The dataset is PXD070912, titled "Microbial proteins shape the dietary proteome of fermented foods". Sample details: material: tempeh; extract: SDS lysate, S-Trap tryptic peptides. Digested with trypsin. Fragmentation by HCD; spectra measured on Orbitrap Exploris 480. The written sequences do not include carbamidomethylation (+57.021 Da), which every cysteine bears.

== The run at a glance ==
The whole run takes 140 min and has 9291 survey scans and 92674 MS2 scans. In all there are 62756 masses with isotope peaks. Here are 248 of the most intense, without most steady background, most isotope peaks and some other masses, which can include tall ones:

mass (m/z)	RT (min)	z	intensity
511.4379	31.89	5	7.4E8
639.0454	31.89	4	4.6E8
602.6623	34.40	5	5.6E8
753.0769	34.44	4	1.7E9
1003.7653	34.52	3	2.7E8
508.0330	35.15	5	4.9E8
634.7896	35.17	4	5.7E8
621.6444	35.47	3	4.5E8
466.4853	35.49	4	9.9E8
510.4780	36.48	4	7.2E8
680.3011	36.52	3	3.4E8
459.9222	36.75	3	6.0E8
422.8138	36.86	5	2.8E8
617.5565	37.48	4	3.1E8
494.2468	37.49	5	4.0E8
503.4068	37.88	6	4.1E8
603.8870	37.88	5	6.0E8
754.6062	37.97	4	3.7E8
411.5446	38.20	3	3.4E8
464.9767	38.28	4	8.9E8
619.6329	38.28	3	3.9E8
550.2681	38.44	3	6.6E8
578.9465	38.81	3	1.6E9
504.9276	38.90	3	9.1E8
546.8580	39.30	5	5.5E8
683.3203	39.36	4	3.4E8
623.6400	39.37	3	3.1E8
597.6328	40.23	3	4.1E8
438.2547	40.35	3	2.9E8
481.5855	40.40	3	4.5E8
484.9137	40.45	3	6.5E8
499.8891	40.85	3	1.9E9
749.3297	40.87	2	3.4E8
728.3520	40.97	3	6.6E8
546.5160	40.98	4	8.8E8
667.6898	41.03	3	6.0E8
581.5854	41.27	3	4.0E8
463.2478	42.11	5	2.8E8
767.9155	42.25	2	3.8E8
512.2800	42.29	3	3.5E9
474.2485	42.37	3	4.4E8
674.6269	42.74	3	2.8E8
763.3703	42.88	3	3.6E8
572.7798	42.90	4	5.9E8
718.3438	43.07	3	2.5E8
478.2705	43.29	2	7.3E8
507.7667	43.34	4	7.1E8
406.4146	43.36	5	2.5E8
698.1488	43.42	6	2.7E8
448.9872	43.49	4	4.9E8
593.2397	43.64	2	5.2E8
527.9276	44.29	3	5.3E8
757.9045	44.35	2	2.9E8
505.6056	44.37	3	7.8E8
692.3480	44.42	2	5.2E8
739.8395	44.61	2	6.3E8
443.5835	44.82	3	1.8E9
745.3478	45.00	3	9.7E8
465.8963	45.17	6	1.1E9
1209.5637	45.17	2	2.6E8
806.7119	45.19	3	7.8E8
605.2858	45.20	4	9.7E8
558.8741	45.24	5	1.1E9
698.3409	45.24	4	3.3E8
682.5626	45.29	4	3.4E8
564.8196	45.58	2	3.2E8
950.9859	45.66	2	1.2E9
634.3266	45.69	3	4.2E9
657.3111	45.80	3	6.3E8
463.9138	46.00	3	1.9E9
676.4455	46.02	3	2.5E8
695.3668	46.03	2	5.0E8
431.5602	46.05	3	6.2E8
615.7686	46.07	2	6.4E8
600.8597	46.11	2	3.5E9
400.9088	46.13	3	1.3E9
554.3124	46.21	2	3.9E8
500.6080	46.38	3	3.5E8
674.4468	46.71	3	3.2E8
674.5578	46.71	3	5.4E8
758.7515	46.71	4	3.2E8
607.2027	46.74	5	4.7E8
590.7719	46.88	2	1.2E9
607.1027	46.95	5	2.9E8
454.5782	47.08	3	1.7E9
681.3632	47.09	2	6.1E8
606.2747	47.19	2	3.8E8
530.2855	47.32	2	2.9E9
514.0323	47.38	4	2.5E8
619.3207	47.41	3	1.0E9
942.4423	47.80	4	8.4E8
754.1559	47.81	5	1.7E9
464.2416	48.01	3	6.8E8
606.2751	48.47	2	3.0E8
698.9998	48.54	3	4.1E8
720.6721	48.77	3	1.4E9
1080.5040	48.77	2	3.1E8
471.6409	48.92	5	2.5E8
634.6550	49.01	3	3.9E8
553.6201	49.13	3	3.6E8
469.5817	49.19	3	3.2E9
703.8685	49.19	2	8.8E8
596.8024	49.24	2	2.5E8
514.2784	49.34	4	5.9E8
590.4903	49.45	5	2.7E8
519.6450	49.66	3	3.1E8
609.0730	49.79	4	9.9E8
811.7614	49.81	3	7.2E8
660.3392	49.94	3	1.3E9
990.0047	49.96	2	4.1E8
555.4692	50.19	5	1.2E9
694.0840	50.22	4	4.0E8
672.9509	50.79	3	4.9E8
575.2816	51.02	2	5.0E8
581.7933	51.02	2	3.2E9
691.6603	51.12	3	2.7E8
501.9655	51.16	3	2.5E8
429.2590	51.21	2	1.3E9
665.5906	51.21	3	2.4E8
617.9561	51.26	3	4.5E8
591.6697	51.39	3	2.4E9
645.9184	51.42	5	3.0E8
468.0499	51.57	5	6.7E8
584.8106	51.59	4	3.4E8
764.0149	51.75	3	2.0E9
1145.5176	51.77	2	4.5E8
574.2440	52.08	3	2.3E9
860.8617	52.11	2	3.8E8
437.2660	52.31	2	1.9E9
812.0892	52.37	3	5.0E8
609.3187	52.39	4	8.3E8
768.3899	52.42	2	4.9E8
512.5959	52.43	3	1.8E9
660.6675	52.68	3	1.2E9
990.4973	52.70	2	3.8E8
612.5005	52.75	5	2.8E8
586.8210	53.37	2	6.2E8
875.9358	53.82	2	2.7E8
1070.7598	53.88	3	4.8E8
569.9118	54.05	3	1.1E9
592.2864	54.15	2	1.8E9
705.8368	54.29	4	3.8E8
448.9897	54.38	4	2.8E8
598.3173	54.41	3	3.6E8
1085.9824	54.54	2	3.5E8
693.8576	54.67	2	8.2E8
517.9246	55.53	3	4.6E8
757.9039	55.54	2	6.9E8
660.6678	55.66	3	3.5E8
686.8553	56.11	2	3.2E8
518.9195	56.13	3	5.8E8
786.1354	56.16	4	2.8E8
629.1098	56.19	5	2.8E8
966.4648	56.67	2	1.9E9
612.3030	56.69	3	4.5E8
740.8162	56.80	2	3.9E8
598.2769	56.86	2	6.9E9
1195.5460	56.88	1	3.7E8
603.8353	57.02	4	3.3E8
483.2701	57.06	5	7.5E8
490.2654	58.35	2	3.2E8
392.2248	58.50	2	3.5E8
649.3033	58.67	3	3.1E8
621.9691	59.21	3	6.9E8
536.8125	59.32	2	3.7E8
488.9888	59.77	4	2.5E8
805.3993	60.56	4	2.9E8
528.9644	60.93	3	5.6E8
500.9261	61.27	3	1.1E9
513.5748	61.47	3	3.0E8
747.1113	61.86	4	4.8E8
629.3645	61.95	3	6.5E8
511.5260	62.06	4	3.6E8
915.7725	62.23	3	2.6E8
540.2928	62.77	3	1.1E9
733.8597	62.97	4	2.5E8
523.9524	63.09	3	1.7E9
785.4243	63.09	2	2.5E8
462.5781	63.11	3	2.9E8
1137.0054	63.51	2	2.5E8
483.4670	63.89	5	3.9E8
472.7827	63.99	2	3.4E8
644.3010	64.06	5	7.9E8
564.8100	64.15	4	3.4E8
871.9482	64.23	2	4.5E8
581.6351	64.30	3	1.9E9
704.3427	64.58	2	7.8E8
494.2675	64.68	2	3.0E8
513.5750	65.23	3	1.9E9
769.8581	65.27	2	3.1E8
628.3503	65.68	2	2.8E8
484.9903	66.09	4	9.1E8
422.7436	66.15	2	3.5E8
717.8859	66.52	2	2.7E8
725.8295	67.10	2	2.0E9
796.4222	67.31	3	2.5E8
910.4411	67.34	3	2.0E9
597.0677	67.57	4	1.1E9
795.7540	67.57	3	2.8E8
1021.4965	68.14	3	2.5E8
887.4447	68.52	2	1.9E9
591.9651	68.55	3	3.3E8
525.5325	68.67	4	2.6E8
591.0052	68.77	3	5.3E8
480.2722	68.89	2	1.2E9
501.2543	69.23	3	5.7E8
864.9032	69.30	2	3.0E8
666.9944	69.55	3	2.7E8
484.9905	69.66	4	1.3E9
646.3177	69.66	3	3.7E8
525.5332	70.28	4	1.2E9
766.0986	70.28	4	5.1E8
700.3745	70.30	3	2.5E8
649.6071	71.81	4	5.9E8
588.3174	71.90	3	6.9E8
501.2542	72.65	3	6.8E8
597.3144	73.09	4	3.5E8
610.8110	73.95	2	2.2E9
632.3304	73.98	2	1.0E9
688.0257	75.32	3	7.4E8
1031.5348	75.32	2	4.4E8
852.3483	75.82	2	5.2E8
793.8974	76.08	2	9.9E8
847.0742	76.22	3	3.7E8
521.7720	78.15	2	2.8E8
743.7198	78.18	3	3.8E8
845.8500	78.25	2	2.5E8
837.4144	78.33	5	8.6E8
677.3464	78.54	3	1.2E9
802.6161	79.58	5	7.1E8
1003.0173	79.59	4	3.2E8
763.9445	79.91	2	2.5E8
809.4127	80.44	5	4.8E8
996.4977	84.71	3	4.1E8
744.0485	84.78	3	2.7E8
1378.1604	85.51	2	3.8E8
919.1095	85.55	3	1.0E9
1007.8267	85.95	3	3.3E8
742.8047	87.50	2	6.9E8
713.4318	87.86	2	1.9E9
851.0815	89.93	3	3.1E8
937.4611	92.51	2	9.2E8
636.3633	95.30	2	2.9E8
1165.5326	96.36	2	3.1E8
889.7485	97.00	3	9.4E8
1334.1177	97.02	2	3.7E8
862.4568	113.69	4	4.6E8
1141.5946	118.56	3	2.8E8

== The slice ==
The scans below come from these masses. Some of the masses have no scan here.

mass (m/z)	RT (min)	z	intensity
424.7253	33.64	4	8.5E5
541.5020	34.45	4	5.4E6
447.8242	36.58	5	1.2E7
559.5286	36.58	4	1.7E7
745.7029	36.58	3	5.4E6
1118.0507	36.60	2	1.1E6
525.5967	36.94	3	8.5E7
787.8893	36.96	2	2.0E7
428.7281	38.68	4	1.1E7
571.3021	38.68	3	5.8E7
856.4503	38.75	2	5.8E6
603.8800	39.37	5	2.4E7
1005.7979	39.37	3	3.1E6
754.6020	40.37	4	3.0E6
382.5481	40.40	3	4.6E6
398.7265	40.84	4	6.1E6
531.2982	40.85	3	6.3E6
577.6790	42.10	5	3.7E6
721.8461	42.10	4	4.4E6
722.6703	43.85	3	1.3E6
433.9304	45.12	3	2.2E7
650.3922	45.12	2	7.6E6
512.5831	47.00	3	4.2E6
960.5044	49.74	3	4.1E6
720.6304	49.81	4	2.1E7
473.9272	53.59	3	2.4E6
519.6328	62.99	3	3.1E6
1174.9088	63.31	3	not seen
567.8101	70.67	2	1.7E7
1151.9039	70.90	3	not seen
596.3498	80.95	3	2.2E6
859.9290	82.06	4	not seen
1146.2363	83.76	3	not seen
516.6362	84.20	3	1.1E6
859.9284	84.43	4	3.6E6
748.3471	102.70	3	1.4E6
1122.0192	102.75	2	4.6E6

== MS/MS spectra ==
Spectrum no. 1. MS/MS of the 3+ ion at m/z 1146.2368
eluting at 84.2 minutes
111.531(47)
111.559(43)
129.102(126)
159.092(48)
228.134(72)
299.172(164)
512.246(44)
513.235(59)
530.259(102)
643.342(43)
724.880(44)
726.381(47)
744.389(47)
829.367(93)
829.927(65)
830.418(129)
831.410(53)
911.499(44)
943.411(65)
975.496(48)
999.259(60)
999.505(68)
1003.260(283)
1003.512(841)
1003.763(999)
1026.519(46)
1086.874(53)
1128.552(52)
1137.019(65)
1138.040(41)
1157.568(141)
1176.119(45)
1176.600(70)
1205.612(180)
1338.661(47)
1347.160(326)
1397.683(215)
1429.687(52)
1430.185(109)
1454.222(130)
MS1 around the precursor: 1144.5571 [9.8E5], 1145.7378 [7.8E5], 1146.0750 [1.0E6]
Call: ATGSNVITPGGLAAMAQSAAAYNADCKLDQDKVK - 60%
Ions assigned: 1347.160: y26^2 | 1397.683: y27^2 | 1454.222: y28^2 | 530.259: b6 | 643.342: b7 | 744.389: b8 | 129.102: y1-H2O | 512.246: b6-H2O | 513.235: b6-NH3 | 726.381: b8-H2O | 228.134: internal-GGL | 299.172: internal-GGLA

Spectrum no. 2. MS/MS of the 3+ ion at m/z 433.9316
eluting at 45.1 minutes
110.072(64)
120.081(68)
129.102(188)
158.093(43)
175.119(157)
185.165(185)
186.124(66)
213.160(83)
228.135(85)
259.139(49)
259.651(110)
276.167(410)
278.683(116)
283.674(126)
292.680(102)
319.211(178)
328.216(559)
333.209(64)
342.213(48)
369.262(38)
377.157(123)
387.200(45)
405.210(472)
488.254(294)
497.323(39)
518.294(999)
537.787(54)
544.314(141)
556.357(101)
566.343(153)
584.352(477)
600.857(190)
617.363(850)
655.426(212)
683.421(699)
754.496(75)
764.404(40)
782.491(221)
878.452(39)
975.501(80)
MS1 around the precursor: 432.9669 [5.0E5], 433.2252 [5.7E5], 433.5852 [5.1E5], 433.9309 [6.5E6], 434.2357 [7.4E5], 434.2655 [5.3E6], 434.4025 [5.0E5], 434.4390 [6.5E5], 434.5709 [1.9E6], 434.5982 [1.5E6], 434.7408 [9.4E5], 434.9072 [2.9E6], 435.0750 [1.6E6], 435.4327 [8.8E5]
Call: VLRQSVVLETR - 99%
Ions assigned: 175.119: y1 | 276.167: y2 | 405.210: y3 | 518.294: y4 | 259.651: y4^2 | 617.363: y5 | 544.314: y9^2 | 600.857: y10^2 | 213.160: b2 | 369.262: b3 | 497.323: b4 | 584.352: b5 | 292.680: b5^2 | 683.421: b6 | 342.213: b6^2 | 782.491: b7 | 158.093: y1-NH3 | 259.139: y2-NH3 | 387.200: y3-H2O | 566.343: b5-H2O | 283.674: b5-H2O^2 | 333.209: b6-H2O^2 | 185.165: a2 | 556.357: a5 | 655.426: a6 | 754.496: a7

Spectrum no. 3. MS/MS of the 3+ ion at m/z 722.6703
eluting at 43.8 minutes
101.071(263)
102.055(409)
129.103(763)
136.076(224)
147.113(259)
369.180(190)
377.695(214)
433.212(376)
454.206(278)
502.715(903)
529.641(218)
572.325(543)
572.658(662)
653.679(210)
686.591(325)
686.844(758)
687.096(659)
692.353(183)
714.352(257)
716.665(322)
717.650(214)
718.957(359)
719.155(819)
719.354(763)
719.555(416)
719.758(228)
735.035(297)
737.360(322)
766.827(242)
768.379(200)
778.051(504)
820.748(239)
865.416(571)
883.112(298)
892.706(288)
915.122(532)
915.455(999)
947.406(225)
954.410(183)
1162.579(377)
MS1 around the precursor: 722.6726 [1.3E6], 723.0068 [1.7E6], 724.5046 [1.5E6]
Call: ERGCETRN(+0.98)GVEENICTLK - 55%
Ions assigned: 147.113: y1 | 1162.579: y10 | 502.715: b8^2 | 766.827: b13^2 | 129.103: y1-H2O | 102.055: a1 | 716.665: p-H2O^3

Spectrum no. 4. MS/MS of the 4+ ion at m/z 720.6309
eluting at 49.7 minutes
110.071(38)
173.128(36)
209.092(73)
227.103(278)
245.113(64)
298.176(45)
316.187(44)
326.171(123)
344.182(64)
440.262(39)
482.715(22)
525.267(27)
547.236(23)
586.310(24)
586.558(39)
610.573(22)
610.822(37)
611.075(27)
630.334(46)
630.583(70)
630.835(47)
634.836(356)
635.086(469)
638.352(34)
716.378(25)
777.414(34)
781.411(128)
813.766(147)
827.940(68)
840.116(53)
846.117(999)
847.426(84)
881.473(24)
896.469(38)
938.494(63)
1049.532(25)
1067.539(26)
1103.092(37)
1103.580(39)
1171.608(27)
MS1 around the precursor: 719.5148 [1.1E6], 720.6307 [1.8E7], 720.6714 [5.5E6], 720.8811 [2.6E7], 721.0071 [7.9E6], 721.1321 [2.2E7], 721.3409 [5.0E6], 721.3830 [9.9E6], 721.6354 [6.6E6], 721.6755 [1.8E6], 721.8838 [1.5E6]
Call: (+42.01)-TTVPPHSVQVHTTTHRYEAGVVPPAR - 90%
Ions assigned: 440.262: y4 | 777.414: y14^2 | 827.940: y15^2 | 896.469: y16^2 | 1103.092: y20^2 | 1171.608: y21^2 | 781.411: y21^3 | 813.766: y22^3 | 846.117: y23^3 | 634.836: y23^4 | 245.113: b2 | 344.182: b3 | 227.103: b2-H2O | 326.171: b3-H2O | 316.187: a3 | 716.378: p-NH3^4 | 298.176: internal-TVP | 110.071: imm H | 635.086: y23^4 M+1
Likely also present: QGQHQQQEEEGGSVLSGFSK, 3+, precursor 720.67. Ions: 525.267: y5 | 638.352: y6 | 881.473: y9 | 938.494: y10 | 1067.539: y11

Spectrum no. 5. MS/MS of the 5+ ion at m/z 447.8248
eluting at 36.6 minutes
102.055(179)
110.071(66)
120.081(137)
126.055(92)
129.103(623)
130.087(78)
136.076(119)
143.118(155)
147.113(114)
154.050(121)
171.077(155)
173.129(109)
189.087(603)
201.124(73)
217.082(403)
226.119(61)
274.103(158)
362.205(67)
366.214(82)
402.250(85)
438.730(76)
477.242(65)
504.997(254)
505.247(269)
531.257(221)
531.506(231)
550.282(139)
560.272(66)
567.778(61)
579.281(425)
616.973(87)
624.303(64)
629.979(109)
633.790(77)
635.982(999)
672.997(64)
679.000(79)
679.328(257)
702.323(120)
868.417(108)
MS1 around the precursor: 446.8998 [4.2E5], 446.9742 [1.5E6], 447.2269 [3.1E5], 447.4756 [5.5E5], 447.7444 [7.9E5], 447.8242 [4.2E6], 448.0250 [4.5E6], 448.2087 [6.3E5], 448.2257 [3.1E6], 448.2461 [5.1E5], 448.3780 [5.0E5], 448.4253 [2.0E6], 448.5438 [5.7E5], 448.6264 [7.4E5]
Call: LSEGLGFKHDQESKESTTNK - 99%
Ions assigned: 147.113: y1 | 362.205: y3 | 550.282: y5 | 679.328: y6 | 633.790: y11^2 | 702.323: y12^2 | 560.272: y14^3 | 868.417: y15^2 | 579.281: y15^3 | 616.973: y16^3 | 635.982: y17^3 | 679.000: y18^3 | 201.124: b2 | 129.103: y1-H2O | 130.087: y1-NH3 | 438.730: y8-H2O^2 | 173.129: a2 | 171.077: internal-ST-H2O | 189.087: internal-ST | 217.082: internal-SE | 274.103: internal-SEG | 102.055: imm E | 110.071: imm H | 120.081: imm F

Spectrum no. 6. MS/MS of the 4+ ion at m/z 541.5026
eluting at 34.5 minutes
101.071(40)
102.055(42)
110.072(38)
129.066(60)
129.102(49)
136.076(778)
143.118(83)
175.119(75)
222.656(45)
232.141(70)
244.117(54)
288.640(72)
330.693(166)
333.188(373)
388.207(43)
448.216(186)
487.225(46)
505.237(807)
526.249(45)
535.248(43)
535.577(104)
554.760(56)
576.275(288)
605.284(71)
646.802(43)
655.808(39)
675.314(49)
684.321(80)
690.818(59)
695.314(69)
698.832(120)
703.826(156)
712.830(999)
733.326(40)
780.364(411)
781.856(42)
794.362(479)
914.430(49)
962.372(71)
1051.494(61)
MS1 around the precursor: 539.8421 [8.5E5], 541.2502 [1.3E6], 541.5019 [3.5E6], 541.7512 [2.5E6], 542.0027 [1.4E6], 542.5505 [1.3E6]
Call: GIDTDRQQHGTTGGYAGDTGR - 99%
Ions assigned: 175.119: y1 | 232.141: y2 | 333.188: y3 | 448.216: y4 | 505.237: y5 | 576.275: y6 | 288.640: y6^2 | 914.430: b8 | 1051.494: b9 | 526.249: b9^2 | 554.760: b10^2 | 605.284: b11^2 | 655.808: b12^2 | 684.321: b13^2 | 712.830: b14^2 | 794.362: b15^2 | 487.225: y5-H2O | 244.117: y5-H2O^2 | 646.802: b12-H2O^2 | 675.314: b13-H2O^2 | 703.826: b14-H2O^2 | 143.118: a2 | 129.066: internal-AG | 101.071: imm Q | 110.072: imm H | 136.076: imm Y

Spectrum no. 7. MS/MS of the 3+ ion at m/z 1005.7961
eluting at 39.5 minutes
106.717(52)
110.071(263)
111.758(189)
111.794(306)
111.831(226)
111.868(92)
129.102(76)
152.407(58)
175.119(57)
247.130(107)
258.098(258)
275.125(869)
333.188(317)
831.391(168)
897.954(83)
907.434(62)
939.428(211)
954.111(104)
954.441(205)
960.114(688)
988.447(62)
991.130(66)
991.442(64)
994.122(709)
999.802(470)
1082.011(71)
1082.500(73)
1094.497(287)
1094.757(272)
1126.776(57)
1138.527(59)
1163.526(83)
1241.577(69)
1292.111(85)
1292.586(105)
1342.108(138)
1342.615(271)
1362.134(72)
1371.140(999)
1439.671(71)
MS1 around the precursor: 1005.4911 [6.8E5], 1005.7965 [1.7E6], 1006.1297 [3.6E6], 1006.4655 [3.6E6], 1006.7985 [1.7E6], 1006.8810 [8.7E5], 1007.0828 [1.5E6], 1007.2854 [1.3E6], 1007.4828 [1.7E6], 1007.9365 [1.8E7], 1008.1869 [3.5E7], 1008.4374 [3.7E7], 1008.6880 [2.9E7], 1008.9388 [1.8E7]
Relative to scan 6, the neutral mass is about 852.39 Da heavier. Recurring here: scan 6's y1 and y3. Moved by the same mass, divided by the ion's charge: that scan's b12^2 to 1082.011 (b20^2 here).
Call: HHGTTGVYGIDTDRQQHGTTGGYAGDTGR - 90%
Ions assigned: 175.119: y1 | 333.188: y3 | 954.441: y10 | 831.391: y16^2 | 939.428: y18^2 | 1163.526: y22^2 | 1241.577: y24^2 | 1292.111: y25^2 | 1342.615: y26^2 | 1371.140: y27^2 | 1439.671: y28^2 | 960.114: y28^3 | 275.125: b2 | 1138.527: b11 | 1082.011: b20^2 | 1342.108: b26^2 | 1094.497: y12-H2O | 988.447: y19-NH3^2 | 1362.134: y27-H2O^2 | 247.130: a2 | 999.802: p-H2O^3 | 110.071: imm H

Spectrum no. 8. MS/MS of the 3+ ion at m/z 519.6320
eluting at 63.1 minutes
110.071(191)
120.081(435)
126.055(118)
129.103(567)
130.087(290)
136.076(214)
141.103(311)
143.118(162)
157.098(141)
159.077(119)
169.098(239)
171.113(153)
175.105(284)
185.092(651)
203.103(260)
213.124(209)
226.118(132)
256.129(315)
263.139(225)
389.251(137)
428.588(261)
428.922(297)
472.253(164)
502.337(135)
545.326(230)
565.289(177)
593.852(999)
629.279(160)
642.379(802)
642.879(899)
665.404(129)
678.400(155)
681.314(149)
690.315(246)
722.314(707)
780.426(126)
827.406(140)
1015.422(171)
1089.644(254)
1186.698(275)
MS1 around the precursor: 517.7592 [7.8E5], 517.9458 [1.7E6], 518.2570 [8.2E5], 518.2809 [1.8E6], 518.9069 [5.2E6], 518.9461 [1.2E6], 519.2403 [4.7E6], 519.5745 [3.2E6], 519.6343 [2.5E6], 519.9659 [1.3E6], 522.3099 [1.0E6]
Call: TTAPPPSLSAAFLRK - 90%
Ions assigned: 1089.644: y10 | 545.326: y10^2 | 1186.698: y11 | 593.852: y11^2 | 642.379: y12^2 | 428.588: y12^3 | 203.103: b2 | 129.103: y1-H2O | 130.087: y1-NH3 | 185.092: b2-H2O | 256.129: b3-H2O | 141.103: internal-AP-CO | 159.077: internal-SA | 169.098: internal-AP | 120.081: imm F | 428.922: y12^3 M+1 | 642.879: y12^2 M+1
Likely also present: DGSDYITLR, 2+, precursor 520.26. Ions: 389.251: y3 | 502.337: y4 | 665.404: y5 | 780.426: y6

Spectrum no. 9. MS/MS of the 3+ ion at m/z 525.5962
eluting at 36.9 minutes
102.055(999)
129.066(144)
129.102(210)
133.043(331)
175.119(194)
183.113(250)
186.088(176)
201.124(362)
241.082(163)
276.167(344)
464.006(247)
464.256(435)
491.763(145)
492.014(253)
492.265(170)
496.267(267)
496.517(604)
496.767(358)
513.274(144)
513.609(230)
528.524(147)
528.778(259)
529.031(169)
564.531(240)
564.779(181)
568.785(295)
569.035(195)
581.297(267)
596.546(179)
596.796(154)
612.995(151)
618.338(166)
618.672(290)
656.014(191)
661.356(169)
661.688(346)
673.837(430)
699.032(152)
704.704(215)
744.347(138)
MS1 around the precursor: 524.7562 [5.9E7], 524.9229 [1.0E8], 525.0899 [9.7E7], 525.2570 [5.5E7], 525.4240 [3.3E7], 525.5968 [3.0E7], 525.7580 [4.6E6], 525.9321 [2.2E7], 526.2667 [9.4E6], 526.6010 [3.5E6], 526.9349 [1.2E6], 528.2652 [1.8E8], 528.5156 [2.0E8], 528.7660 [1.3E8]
Call: EVGQDIQSKAQDTR - 90%
Ions assigned: 175.119: y1 | 276.167: y2 | 581.297: y10^2 | 673.837: y12^2 | 102.055: a1 | 201.124: a2

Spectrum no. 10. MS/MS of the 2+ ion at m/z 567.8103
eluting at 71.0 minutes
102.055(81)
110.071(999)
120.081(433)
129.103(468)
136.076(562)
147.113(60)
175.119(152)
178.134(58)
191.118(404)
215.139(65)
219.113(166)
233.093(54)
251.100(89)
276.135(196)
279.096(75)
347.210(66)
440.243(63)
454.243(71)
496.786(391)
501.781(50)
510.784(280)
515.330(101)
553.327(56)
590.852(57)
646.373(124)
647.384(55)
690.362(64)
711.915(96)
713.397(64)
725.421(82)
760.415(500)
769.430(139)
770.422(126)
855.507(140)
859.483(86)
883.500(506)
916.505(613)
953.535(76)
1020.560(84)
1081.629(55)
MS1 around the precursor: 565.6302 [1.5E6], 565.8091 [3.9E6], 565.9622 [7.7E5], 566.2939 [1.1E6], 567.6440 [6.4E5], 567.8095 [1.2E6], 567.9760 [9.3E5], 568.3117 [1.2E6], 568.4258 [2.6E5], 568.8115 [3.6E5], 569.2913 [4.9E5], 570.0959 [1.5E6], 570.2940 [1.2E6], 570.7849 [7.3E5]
Call: AFGVNMQIVR - 99%
Ions assigned: 175.119: y1 | 515.330: y4 | 646.373: y5 | 760.415: y6 | 859.483: y7 | 916.505: y8 | 219.113: b2 | 276.135: b3 | 191.118: a2 | 120.081: imm F

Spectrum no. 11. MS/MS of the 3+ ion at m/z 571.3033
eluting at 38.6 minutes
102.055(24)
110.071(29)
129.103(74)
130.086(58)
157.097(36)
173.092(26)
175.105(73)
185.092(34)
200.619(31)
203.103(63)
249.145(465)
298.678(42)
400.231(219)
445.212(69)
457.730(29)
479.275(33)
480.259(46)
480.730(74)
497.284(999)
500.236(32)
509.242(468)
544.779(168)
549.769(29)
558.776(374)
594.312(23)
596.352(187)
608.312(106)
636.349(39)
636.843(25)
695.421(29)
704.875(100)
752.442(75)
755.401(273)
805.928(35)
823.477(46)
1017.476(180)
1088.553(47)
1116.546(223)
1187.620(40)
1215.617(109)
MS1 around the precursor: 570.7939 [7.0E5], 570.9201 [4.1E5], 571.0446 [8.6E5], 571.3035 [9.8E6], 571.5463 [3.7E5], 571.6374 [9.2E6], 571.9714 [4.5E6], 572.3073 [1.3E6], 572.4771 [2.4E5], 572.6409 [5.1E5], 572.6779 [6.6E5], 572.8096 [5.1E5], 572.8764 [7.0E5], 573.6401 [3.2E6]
Call: TTTHRYEAGVVPPGAR - 99%
Ions assigned: 400.231: y4 | 200.619: y4^2 | 497.284: y5 | 249.145: y5^2 | 596.352: y6 | 298.678: y6^2 | 695.421: y7 | 752.442: y8 | 823.477: y9 | 636.349: y12^2 | 704.875: y13^2 | 755.401: y14^2 | 805.928: y15^2 | 203.103: b2 | 445.212: b7^2 | 480.730: b8^2 | 1017.476: b9 | 509.242: b9^2 | 1116.546: b10 | 558.776: b10^2 | 1215.617: b11 | 608.312: b11^2 | 480.259: y5-NH3 | 185.092: b2-H2O | 500.236: b9-H2O^2 | 549.769: b10-H2O^2 | 175.105: a2 | 1088.553: a10 | 1187.620: a11 | 129.103: internal-GV-CO | 157.097: internal-GV | 102.055: imm E | 110.071: imm H

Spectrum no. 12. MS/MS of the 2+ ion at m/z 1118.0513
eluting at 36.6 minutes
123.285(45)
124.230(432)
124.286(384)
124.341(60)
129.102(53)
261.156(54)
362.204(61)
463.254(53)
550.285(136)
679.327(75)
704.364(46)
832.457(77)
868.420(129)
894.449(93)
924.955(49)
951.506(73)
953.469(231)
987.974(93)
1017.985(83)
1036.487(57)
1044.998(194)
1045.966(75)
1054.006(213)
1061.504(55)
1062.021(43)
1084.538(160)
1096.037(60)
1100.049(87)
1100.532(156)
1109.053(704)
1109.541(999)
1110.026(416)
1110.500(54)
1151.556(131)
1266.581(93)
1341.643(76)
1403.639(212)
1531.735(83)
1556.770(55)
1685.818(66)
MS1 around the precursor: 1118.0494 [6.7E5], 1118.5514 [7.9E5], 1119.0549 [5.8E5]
The same neutral mass as scan 5, at another charge and at about the same time. The peaks in common include scan 5's y3, y5, y6 and y15^2.
Call: LSEGLGFKHDQESKESTTNK - 99%
Ions assigned: 261.156: y2 | 362.204: y3 | 463.254: y4 | 550.285: y5 | 679.327: y6 | 894.449: y8 | 1151.556: y10 | 1266.581: y11 | 1403.639: y12 | 1531.735: y13 | 868.420: y15^2 | 924.955: y16^2 | 953.469: y17^2 | 1017.985: y18^2 | 1061.504: y19^2 | 704.364: b7 | 832.457: b8 | 1084.538: b10 | 1341.643: b12 | 1556.770: b14 | 1685.818: b15 | 987.974: b18^2 | 1044.998: b19^2 | 129.102: y1-H2O | 951.506: b9-H2O | 1036.487: b19-NH3^2 | 1109.053: p-H2O^2 | 1109.541: p-NH3^2

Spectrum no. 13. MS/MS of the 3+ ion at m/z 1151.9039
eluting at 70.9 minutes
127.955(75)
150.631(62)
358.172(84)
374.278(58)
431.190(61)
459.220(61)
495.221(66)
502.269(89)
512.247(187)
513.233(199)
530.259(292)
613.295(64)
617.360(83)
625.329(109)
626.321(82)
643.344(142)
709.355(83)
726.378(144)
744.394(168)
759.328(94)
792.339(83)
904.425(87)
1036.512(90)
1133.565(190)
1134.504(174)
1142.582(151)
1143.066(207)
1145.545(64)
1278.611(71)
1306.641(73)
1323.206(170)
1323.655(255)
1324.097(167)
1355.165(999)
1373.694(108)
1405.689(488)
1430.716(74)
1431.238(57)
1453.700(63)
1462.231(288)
Call: ATGSNVITPGGLAAM(+15.99)AQSAAAYNADCKLDQDKVK selected as M+1 - 45% or ATGSNVITP(+15.99)GGLAAMAQSAAAYNADCKLDQDKVK selected as M+1 - 15%
The doubt is over which residue is modified.
Ions assigned (best match): 374.278: y3 | 617.360: y5 | 1306.641: y25^2 | 1355.165: y26^2 | 1405.689: y27^2 | 1462.231: y28^2 | 431.190: b5 | 530.259: b6 | 643.344: b7 | 744.394: b8 | 1373.694: y27-CH4SO^2 | 1453.700: y28-NH3^2 | 512.247: b6-H2O | 513.233: b6-NH3 | 625.329: b7-H2O | 626.321: b7-NH3 | 726.378: b8-H2O | 502.269: a6 | 358.172: internal-GSNV

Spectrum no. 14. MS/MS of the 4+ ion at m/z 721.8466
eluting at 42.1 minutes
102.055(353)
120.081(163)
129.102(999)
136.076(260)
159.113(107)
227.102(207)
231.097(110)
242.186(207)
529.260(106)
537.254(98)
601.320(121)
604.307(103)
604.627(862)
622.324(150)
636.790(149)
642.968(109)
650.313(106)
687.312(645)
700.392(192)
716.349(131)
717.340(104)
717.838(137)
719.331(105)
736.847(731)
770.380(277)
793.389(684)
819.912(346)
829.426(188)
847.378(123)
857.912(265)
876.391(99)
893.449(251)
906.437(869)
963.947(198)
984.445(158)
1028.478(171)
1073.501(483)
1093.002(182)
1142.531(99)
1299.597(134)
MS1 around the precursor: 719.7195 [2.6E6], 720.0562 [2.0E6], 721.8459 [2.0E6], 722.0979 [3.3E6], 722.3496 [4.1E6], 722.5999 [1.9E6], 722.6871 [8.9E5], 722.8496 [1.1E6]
Call: LKETEVEEDPELVTCKHQCQQQR - 98%
Ions assigned: 719.331: y5 | 847.378: y6 | 984.445: y7 | 636.790: y9^2 | 687.312: y10^2 | 736.847: y11^2 | 793.389: y12^2 | 529.260: y12^3 | 857.912: y13^2 | 906.437: y14^2 | 604.627: y14^3 | 963.947: y15^2 | 642.968: y15^3 | 1028.478: y16^2 | 1093.002: y17^2 | 1142.531: y18^2 | 242.186: b2 | 601.320: b5 | 700.392: b6 | 829.426: b7 | 1073.501: b9 | 537.254: b9^2 | 1299.597: b11 | 717.340: p-H2O^4 | 227.102: internal-PE | 231.097: internal-ET | 102.055: imm E

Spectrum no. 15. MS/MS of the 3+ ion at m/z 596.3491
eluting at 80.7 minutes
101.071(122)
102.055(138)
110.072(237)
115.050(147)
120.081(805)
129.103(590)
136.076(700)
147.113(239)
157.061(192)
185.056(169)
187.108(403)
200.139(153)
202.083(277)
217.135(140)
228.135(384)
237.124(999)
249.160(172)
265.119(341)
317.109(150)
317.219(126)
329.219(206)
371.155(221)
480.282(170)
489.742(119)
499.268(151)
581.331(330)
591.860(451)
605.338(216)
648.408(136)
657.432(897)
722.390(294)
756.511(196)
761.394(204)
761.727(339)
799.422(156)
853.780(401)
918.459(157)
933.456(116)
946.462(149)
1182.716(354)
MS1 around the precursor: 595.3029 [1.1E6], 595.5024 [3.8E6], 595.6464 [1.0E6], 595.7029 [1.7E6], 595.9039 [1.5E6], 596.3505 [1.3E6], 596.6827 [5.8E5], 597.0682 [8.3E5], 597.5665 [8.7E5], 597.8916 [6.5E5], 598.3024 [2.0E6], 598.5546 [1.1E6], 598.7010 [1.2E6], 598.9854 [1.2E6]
Call: TYLNLPSEIVPATLKK - 90%
Ions assigned: 147.113: y1 | 657.432: y6 | 329.219: y6^2 | 1182.716: y11 | 591.860: y11^2 | 648.408: y12^2 | 265.119: b2 | 605.338: b5 | 918.459: b8 | 129.103: y1-H2O | 237.124: a2 | 200.139: internal-LN-CO | 228.135: internal-LN | 102.055: imm E | 136.076: imm Y
Likely also present: SNDVYLPRDEAFGHLKSSDFLTYGLK, 5+, precursor 595.30. Ions: 202.083: b2 | 317.109: b3 | 317.219: y3 | 480.282: y4 | 581.331: y5

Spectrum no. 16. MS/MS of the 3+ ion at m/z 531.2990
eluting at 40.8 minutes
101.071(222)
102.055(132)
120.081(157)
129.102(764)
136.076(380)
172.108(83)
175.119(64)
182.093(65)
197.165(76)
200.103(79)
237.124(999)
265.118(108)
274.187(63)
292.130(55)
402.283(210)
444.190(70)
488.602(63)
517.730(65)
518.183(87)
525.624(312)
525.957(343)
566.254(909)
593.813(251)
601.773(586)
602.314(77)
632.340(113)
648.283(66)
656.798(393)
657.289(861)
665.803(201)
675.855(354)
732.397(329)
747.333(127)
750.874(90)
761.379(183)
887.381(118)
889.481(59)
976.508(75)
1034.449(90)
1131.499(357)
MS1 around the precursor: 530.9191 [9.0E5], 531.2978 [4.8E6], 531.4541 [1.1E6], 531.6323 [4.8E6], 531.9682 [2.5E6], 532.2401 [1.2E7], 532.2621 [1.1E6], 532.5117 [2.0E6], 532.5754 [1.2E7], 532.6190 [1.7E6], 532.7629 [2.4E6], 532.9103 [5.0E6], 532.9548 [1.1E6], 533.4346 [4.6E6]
Call: KLFNLSKEDDVRK - 99%
Ions assigned: 402.283: y3 | 632.340: y5 | 761.379: y6 | 889.481: y7 | 976.508: y8 | 675.855: y11^2 | 732.397: y12^2 | 488.602: y12^3 | 129.102: y1-H2O | 593.813: y10-NH3^2 | 525.624: p-NH3^3 | 102.055: imm E | 120.081: imm F | 525.957: p-NH3^3 M+1

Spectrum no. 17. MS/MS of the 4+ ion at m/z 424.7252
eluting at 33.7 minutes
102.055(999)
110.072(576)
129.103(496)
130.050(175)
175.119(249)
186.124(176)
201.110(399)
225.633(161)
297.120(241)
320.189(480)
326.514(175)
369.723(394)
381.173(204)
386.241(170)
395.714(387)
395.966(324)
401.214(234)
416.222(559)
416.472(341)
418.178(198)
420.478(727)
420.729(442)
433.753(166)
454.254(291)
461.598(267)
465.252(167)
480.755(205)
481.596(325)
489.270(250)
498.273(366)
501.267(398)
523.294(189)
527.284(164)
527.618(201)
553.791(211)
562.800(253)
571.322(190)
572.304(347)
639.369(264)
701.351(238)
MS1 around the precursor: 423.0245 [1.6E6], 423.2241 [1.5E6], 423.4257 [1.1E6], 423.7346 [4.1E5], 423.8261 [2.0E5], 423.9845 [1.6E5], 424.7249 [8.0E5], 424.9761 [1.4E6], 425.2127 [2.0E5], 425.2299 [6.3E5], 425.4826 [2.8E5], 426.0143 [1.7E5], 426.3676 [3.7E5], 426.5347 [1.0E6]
Call: KGSLDAEEQVGKAHAR - 99%
Ions assigned: 175.119: y1 | 454.254: y4 | 639.369: y6 | 320.189: y6^2 | 369.723: y7^2 | 433.753: y8^2 | 498.273: y9^2 | 562.800: y10^2 | 186.124: b2 | 386.241: b4 | 501.267: b5 | 572.304: b6 | 701.351: b7 | 489.270: y9-H2O^2 | 553.791: y10-H2O^2 | 102.055: imm E | 110.072: imm H

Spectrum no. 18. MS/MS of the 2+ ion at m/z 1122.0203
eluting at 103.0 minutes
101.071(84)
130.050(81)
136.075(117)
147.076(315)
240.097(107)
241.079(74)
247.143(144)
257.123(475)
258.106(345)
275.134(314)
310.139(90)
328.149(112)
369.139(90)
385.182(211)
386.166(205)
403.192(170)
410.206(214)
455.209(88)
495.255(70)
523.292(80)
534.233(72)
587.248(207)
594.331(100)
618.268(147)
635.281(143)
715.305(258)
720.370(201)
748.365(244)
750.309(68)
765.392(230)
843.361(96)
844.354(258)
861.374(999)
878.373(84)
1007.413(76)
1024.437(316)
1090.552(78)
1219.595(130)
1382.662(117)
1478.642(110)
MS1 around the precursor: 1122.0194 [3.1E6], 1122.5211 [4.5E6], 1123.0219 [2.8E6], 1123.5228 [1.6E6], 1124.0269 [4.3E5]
Call: VFYLAGNPDIEYPETMQQQ - 99%
Ions assigned: 147.076: y1 | 275.134: y2 | 403.192: y3 | 534.233: y4 | 635.281: y5 | 861.374: y7 | 1024.437: y8 | 1478.642: y12 | 247.143: b2 | 410.206: b3 | 523.292: b4 | 594.331: b5 | 765.392: b7 | 1090.552: b10 | 1219.595: b11 | 1382.662: b12 | 130.050: y1-NH3 | 257.123: y2-H2O | 258.106: y2-NH3 | 385.182: y3-H2O | 386.166: y3-NH3 | 843.361: y7-H2O | 844.354: y7-NH3 | 1007.413: y8-NH3 | 748.365: b7-NH3 | 310.139: internal-PET-H2O | 328.149: internal-PET | 455.209: internal-PDIE | 587.248: internal-PETMQ | 715.305: internal-PETMQQ | 101.071: imm Q | 136.075: imm Y

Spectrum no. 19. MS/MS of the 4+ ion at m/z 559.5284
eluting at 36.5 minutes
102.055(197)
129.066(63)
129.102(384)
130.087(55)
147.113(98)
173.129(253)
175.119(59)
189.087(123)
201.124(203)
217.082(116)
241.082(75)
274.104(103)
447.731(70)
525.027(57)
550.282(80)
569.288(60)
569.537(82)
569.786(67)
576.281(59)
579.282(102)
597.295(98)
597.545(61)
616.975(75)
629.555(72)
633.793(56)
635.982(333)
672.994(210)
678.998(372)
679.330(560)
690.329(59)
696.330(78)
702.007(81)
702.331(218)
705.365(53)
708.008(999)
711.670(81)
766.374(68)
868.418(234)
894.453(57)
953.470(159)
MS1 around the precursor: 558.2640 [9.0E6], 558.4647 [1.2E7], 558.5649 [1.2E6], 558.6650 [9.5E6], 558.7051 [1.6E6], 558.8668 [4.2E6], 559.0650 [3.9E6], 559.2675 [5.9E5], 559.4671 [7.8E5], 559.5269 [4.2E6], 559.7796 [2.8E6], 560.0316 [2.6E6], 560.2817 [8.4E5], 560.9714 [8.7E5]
The same neutral mass as scan 5, at another charge and at about the same time. Shared peaks include that scan's y6, y11^2, y12^2, y15^2, y15^3, y16^3, y17^3 and y18^3.
Call: LSEGLGFKHDQESKESTTNK - 99%
Ions assigned: 147.113: y1 | 550.282: y5 | 679.330: y6 | 894.453: y8 | 447.731: y8^2 | 576.281: y10^2 | 633.793: y11^2 | 702.331: y12^2 | 766.374: y13^2 | 868.418: y15^2 | 579.282: y15^3 | 616.975: y16^3 | 953.470: y17^2 | 635.982: y17^3 | 678.998: y18^3 | 708.008: y19^3 | 201.124: b2 | 129.102: y1-H2O | 130.087: y1-NH3 | 173.129: a2 | 189.087: internal-ST | 217.082: internal-SE | 274.104: internal-SEG | 102.055: imm E

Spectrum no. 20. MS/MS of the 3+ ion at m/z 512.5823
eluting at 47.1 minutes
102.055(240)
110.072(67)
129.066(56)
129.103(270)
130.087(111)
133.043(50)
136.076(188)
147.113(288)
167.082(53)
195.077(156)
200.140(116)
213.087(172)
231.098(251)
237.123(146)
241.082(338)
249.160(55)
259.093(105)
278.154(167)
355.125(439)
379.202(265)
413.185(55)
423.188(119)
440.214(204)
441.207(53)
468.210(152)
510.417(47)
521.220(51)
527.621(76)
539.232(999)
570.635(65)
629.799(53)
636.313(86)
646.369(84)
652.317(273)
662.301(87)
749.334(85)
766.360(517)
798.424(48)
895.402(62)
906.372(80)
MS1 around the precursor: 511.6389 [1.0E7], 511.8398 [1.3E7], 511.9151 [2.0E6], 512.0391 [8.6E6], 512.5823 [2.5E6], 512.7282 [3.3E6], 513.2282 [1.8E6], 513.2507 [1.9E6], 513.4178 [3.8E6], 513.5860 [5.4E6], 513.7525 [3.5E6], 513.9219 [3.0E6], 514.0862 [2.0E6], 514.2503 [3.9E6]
Call: TYCAEIAHNISTR - 60%
Ions assigned: 798.424: y7 | 636.313: y11^2 | 237.123: a2 | 102.055: imm E | 110.072: imm H | 133.043: imm C(cam) | 136.076: imm Y

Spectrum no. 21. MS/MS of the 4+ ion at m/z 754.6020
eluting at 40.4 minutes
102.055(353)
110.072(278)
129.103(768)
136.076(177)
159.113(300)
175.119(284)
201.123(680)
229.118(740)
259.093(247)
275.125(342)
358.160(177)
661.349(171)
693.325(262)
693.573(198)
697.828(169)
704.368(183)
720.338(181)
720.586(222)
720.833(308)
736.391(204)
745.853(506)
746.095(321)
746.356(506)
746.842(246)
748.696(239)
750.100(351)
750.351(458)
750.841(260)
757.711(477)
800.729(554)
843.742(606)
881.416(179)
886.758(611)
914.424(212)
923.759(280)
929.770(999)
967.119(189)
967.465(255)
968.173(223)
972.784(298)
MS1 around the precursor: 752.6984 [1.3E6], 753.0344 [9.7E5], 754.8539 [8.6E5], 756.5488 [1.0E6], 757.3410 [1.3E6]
Call: VEEEEECEEGQIPRPRPQHPERER - 85%
Ions assigned: 175.119: y1 | 661.349: y16^3 | 704.368: y17^3 | 757.711: y18^3 | 800.729: y19^3 | 843.742: y20^3 | 886.758: y21^3 | 929.770: y22^3 | 972.784: y23^3 | 229.118: b2 | 358.160: b3 | 201.123: a2 | 750.100: p-H2O^4 | 750.351: p-NH3^4 | 259.093: internal-EE | 102.055: imm E | 110.072: imm H

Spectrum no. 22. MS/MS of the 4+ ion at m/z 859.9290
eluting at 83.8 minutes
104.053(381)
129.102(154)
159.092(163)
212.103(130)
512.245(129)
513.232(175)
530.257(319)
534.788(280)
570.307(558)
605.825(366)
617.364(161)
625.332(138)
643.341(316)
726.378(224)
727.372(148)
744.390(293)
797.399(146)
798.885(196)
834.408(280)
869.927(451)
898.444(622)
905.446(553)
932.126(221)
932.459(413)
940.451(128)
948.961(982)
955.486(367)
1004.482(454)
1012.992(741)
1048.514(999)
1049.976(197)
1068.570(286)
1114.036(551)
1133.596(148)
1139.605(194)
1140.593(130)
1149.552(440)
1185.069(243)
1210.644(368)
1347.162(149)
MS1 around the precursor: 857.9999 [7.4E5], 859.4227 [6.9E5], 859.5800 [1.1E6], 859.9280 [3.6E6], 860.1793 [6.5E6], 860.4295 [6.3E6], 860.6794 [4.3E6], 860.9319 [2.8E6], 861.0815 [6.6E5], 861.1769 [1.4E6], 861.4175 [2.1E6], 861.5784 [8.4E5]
Call: ATGSNVITPGGLAAMAQSAAAYNADCKLDQDKVK - 90%
Ions assigned: 617.364: y5 | 1133.596: y9 | 798.885: y13^2 | 834.408: y14^2 | 869.927: y15^2 | 905.446: y16^2 | 948.961: y17^2 | 1012.992: y18^2 | 1048.514: y19^2 | 1114.036: y20^2 | 1149.552: y21^2 | 1185.069: y22^2 | 1347.162: y26^2 | 898.444: y26^3 | 932.126: y27^3 | 530.257: b6 | 643.341: b7 | 744.390: b8 | 955.486: b11 | 1068.570: b12 | 1139.605: b13 | 1210.644: b14 | 129.102: y1-H2O | 940.451: y17-NH3^2 | 1004.482: y18-NH3^2 | 212.103: b3-H2O | 512.245: b6-H2O | 513.232: b6-NH3 | 625.332: b7-H2O | 726.378: b8-H2O | 104.053: imm M | 932.459: y27^3 M+1

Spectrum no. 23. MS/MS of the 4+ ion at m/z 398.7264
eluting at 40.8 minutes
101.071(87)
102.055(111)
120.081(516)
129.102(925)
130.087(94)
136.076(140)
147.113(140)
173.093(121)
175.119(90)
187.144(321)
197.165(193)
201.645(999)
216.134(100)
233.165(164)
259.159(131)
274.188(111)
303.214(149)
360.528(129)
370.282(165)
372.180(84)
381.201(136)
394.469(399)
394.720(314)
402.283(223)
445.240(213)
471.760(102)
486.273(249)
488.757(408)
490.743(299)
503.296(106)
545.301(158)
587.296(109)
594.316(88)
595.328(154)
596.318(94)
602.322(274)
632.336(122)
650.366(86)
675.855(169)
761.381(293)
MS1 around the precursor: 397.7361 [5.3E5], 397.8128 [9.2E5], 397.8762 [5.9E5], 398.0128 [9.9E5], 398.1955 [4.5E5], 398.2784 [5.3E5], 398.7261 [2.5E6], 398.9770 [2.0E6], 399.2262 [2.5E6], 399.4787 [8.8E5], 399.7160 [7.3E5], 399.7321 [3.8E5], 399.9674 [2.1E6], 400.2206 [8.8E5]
Same neutral mass as scan 16, at another charge and at about the same time. Recurring here: scan 16's y3, y5, y6 and y11^2.
Call: KLFNLSKEDDVRK - 99%
Ions assigned: 147.113: y1 | 303.214: y2 | 402.283: y3 | 201.645: y3^2 | 259.159: y4^2 | 632.336: y5 | 761.381: y6 | 445.240: y7^2 | 488.757: y8^2 | 545.301: y9^2 | 602.322: y10^2 | 675.855: y11^2 | 503.296: b4 | 129.102: y1-H2O | 130.087: y1-NH3 | 486.273: b4-NH3 | 587.296: b10-NH3^2 | 394.469: p-NH3^4 | 216.134: internal-SK | 102.055: imm E | 120.081: imm F | 394.720: p-NH3^4 M+1

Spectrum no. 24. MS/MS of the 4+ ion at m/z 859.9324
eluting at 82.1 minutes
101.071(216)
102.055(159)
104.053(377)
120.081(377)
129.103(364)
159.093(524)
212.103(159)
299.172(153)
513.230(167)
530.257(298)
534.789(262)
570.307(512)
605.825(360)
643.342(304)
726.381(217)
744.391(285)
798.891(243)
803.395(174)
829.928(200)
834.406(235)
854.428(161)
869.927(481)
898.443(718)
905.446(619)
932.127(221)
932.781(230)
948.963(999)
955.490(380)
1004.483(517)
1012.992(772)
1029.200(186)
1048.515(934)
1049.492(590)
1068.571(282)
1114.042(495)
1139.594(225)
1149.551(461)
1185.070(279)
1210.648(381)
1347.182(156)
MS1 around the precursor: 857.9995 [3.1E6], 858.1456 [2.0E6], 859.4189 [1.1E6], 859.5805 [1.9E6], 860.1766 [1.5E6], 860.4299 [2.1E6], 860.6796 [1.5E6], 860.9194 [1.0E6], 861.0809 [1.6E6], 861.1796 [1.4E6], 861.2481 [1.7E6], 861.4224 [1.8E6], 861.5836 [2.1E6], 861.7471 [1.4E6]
Same precursor as scan 22, but 2 min earlier. Recurring here: scan 22's y16^2, y17^2, y18^2, y19^2, y21^2, y22^2, y26^3 and y27^3.
Call: ATGSNVITPGGLAAMAQSAAAYNADCKLDQDKVK - 90%
Ions assigned: 798.891: y13^2 | 834.406: y14^2 | 869.927: y15^2 | 905.446: y16^2 | 948.963: y17^2 | 1012.992: y18^2 | 1048.515: y19^2 | 1149.551: y21^2 | 1185.070: y22^2 | 898.443: y26^3 | 932.127: y27^3 | 530.257: b6 | 643.342: b7 | 744.391: b8 | 955.490: b11 | 1068.571: b12 | 1210.648: b14 | 129.103: y1-H2O | 1004.483: y18-NH3^2 | 212.103: b3-H2O | 513.230: b6-NH3 | 726.381: b8-H2O | 299.172: internal-GGLA | 101.071: imm Q | 104.053: imm M

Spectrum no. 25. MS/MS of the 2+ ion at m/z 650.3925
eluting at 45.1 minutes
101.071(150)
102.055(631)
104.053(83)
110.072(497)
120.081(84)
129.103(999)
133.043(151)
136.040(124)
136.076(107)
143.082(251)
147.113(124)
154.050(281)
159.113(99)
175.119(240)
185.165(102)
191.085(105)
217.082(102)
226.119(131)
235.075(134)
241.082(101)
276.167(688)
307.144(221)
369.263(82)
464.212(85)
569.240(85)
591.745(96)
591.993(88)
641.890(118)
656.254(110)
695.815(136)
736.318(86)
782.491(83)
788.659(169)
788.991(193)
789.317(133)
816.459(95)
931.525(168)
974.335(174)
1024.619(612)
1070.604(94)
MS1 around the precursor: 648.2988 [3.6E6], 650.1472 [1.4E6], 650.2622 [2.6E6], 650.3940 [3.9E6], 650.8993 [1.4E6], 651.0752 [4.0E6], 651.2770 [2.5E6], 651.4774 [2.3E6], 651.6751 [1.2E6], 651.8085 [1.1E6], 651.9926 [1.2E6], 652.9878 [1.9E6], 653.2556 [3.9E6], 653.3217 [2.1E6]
Same neutral mass as scan 2, in a different charge state and at about the same time. Recurring here: that scan's b3, b7, y1 and y2.
Call: VLRQSVVLETR - 90%
Ions assigned: 175.119: y1 | 276.167: y2 | 931.525: y8 | 369.263: b3 | 782.491: b7 | 1024.619: b9 | 1070.604: y9-NH3 | 185.165: a2 | 101.071: imm Q | 102.055: imm E

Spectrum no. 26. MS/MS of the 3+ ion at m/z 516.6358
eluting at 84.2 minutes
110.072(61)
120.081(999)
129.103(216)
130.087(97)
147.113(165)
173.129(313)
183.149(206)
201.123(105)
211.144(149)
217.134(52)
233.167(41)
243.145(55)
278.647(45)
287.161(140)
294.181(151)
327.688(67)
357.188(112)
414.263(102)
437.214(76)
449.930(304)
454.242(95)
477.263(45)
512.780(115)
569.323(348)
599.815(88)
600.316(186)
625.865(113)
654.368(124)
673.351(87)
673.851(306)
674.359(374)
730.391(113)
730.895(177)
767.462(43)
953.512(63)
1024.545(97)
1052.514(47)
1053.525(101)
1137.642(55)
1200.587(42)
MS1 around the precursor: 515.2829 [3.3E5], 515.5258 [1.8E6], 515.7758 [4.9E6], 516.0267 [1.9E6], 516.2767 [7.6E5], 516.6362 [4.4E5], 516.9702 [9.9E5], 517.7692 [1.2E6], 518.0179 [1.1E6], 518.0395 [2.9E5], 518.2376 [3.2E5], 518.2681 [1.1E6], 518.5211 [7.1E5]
Call: TVPLLADAIHAAVTR - 99%
Ions assigned: 654.368: y6 | 327.688: y6^2 | 953.512: y9 | 477.263: y9^2 | 1024.545: y10 | 512.780: y10^2 | 1137.642: y11 | 569.323: y11^2 | 625.865: y12^2 | 449.930: y13^3 | 201.123: b2 | 173.129: a2 | 437.214: internal-DAIH | 110.072: imm H

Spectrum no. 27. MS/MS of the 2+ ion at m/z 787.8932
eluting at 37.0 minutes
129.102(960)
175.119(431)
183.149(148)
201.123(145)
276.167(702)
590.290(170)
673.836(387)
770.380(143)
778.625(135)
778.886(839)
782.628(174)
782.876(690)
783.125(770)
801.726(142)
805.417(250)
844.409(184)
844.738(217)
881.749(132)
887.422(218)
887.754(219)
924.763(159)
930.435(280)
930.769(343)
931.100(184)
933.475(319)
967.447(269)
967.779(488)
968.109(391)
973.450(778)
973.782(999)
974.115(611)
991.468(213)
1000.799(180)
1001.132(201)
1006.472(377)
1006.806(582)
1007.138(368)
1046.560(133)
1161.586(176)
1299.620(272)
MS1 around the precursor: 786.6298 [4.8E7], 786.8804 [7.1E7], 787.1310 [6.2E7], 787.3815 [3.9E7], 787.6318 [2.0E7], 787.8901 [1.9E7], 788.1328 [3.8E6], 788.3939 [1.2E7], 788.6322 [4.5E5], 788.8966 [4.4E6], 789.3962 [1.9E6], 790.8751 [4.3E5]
The same neutral mass as scan 9, at another charge and at about the same time. The peaks in common include scan 9's y1, y2 and y12^2.
Call: EVGQDIQSKAQDTR - 99%
Ions assigned: 175.119: y1 | 276.167: y2 | 590.290: y5 | 805.417: y7 | 933.475: y8 | 1046.560: y9 | 1161.586: y10 | 673.836: y12^2 | 1299.620: b12 | 201.123: a2 | 778.886: p-H2O^2

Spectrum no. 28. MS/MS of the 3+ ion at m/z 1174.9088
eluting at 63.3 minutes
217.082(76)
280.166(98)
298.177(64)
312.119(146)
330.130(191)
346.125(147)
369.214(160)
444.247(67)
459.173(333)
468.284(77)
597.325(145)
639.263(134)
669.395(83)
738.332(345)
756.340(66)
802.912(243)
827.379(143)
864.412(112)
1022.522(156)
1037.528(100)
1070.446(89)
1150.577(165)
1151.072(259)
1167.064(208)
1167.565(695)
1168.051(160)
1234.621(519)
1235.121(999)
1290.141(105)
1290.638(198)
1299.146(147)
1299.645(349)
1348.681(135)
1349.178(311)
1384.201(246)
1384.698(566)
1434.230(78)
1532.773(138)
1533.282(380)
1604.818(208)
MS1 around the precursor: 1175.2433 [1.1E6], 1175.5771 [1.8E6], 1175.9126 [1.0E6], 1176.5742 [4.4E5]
Call: (+42.01)-ASEEPTVAVEPAPEPATAEPPPEEKEEPKPEAK - 90%
Ions assigned: 444.247: y4 | 669.395: y6 | 1604.818: y14 | 802.912: y14^2 | 1037.528: y19^2 | 1150.577: y21^2 | 1234.621: y23^2 | 1299.146: y24^2 | 1348.681: y25^2 | 1384.201: y26^2 | 1532.773: y29^2 | 330.130: b3 | 459.173: b4 | 756.340: b7 | 827.379: b8 | 1290.141: y24-H2O^2 | 1290.638: y24-NH3^2 | 312.119: b3-H2O | 639.263: b6-H2O | 738.332: b7-H2O | 217.082: internal-SE | 280.166: internal-PTV-H2O | 298.177: internal-PTV | 346.125: internal-SEE | 369.214: internal-PTVA | 468.284: internal-PTVAV | 597.325: internal-PTVAVE | 1151.072: y21^2 M+1 | 1235.121: y23^2 M+1 | 1299.645: y24^2 M+1 | 1349.178: y25^2 M+1 | 1384.698: y26^2 M+1 | 1533.282: y29^2 M+1

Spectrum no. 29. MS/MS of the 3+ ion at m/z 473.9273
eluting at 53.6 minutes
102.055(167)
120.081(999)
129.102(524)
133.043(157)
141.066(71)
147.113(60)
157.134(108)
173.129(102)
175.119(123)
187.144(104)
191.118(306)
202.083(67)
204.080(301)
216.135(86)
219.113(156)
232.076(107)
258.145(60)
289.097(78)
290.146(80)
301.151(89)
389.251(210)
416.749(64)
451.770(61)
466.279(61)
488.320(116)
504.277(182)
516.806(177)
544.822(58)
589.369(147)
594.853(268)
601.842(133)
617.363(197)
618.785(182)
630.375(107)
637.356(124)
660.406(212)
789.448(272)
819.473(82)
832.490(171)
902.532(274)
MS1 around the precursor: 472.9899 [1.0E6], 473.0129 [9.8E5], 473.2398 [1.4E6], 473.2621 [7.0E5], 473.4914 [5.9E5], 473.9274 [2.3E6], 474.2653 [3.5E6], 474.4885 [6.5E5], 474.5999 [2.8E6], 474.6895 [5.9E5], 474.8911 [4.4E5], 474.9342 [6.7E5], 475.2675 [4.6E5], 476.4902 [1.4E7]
Call: CAGVTVSKLTLN(+0.98)R - 99%
Ions assigned: 175.119: y1 | 290.146: y2 | 504.277: y4 | 617.363: y5 | 832.490: y7 | 416.749: y7^2 | 466.279: y8^2 | 516.806: y9^2 | 594.853: y11^2 | 630.375: y12^2 | 232.076: b2 | 289.097: b3 | 133.043: a1 | 204.080: a2 | 258.145: internal-GVT

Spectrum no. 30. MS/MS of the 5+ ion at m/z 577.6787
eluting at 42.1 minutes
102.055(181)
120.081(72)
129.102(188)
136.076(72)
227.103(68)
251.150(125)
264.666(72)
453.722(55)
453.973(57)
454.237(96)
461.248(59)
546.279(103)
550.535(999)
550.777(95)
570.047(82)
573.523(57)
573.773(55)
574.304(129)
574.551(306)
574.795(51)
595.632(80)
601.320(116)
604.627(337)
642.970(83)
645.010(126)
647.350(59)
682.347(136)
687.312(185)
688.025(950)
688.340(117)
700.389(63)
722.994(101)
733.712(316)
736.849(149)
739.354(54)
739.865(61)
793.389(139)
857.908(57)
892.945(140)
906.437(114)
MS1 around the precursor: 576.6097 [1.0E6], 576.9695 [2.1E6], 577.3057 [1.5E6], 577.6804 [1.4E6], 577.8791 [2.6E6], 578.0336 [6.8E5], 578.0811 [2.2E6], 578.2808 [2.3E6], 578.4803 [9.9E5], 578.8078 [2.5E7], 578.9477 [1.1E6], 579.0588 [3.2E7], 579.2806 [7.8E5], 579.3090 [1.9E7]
Same neutral mass as scan 14, at another charge and at about the same time. The peaks in common include scan 14's b6, y10^2, y11^2, y12^2, y13^2, y14^2, y14^3 and y15^3.
Call: LKETEVEEDPELVTCKHQCQQQR - 90%
Ions assigned: 687.312: y10^2 | 736.849: y11^2 | 793.389: y12^2 | 857.908: y13^2 | 906.437: y14^2 | 604.627: y14^3 | 642.970: y15^3 | 601.320: b5 | 700.389: b6 | 102.055: imm E

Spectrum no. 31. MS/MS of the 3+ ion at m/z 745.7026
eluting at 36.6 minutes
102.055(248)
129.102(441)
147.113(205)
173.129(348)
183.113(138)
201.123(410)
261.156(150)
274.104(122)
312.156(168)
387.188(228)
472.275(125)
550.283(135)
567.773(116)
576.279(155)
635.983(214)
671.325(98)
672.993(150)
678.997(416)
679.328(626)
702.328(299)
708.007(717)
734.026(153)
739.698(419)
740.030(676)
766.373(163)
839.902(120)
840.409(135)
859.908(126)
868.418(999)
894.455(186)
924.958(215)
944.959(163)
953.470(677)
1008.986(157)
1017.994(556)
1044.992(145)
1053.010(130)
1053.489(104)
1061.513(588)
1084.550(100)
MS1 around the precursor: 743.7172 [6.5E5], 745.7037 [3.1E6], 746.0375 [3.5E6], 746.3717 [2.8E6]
The same neutral mass as scan 19, in a different charge state and at about the same time. The peaks in common include scan 19's y10^2, y12^2, y13^2, y15^2, y17^2, y17^3, y18^3 and y19^3.
Call: LSEGLGFKHDQESKESTTNK - 99%
Ions assigned: 147.113: y1 | 261.156: y2 | 550.283: y5 | 679.328: y6 | 894.455: y8 | 576.279: y10^2 | 702.328: y12^2 | 766.373: y13^2 | 839.902: y14^2 | 868.418: y15^2 | 924.958: y16^2 | 953.470: y17^2 | 635.983: y17^3 | 1017.994: y18^2 | 678.997: y18^3 | 1061.513: y19^2 | 708.007: y19^3 | 201.123: b2 | 387.188: b4 | 1084.550: b10 | 671.325: b12^2 | 1044.992: b19^2 | 129.102: y1-H2O | 567.773: y10-NH3^2 | 859.908: y15-NH3^2 | 944.959: y17-NH3^2 | 1008.986: y18-H2O^2 | 183.113: b2-H2O | 312.156: b3-H2O | 173.129: a2 | 739.698: p-H2O^3 | 740.030: p-NH3^3 | 274.104: internal-SEG | 102.055: imm E | 840.409: y14^2 M+1

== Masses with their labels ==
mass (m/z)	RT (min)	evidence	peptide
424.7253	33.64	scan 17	KGSLDAEEQVGKAHAR
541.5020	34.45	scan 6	GIDTDRQQHGTTGGYAGDTGR
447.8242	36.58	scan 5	LSEGLGFKHDQESKESTTNK
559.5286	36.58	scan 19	LSEGLGFKHDQESKESTTNK
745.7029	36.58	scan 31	LSEGLGFKHDQESKESTTNK
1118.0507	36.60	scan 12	LSEGLGFKHDQESKESTTNK
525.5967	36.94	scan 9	EVGQDIQSKAQDTR
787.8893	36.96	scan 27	EVGQDIQSKAQDTR
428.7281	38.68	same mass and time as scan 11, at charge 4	TTTHRYEAGVVPPGAR
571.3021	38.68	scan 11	TTTHRYEAGVVPPGAR
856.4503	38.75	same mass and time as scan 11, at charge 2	TTTHRYEAGVVPPGAR
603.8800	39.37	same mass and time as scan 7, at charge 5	HHGTTGVYGIDTDRQQHGTTGGYAGDTGR
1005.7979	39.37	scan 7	HHGTTGVYGIDTDRQQHGTTGGYAGDTGR
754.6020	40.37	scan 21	VEEEEECEEGQIPRPRPQHPERER
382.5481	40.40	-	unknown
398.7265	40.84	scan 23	KLFNLSKEDDVRK
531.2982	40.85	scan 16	KLFNLSKEDDVRK
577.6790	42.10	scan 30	LKETEVEEDPELVTCKHQCQQQR
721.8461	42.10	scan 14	LKETEVEEDPELVTCKHQCQQQR
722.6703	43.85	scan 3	ERGCETRN(+0.98)GVEENICTLK (uncertain)
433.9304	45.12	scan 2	VLRQSVVLETR
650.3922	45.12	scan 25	VLRQSVVLETR
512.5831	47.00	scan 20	TYCAEIAHNISTR (uncertain)
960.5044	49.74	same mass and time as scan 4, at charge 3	(+42.01)-TTVPPHSVQVHTTTHRYEAGVVPPAR
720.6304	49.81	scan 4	(+42.01)-TTVPPHSVQVHTTTHRYEAGVVPPAR
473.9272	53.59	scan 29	CAGVTVSKLTLN(+0.98)R
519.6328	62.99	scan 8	TTAPPPSLSAAFLRK
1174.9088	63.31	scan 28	(+42.01)-ASEEPTVAVEPAPEPATAEPPPEEKEEPKPEAK
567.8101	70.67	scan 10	AFGVNMQIVR
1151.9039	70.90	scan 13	ATGSNVITPGGLAAM(+15.99)AQSAAAYNADCKLDQDKVK selected as M+1 (only a guess)
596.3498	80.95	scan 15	TYLNLPSEIVPATLKK
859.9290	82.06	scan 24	ATGSNVITPGGLAAMAQSAAAYNADCKLDQDKVK
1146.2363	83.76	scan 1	ATGSNVITPGGLAAMAQSAAAYNADCKLDQDKVK (uncertain)
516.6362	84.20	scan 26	TVPLLADAIHAAVTR
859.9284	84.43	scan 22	ATGSNVITPGGLAAMAQSAAAYNADCKLDQDKVK
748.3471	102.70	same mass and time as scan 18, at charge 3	VFYLAGNPDIEYPETMQQQ
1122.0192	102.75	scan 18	VFYLAGNPDIEYPETMQQQ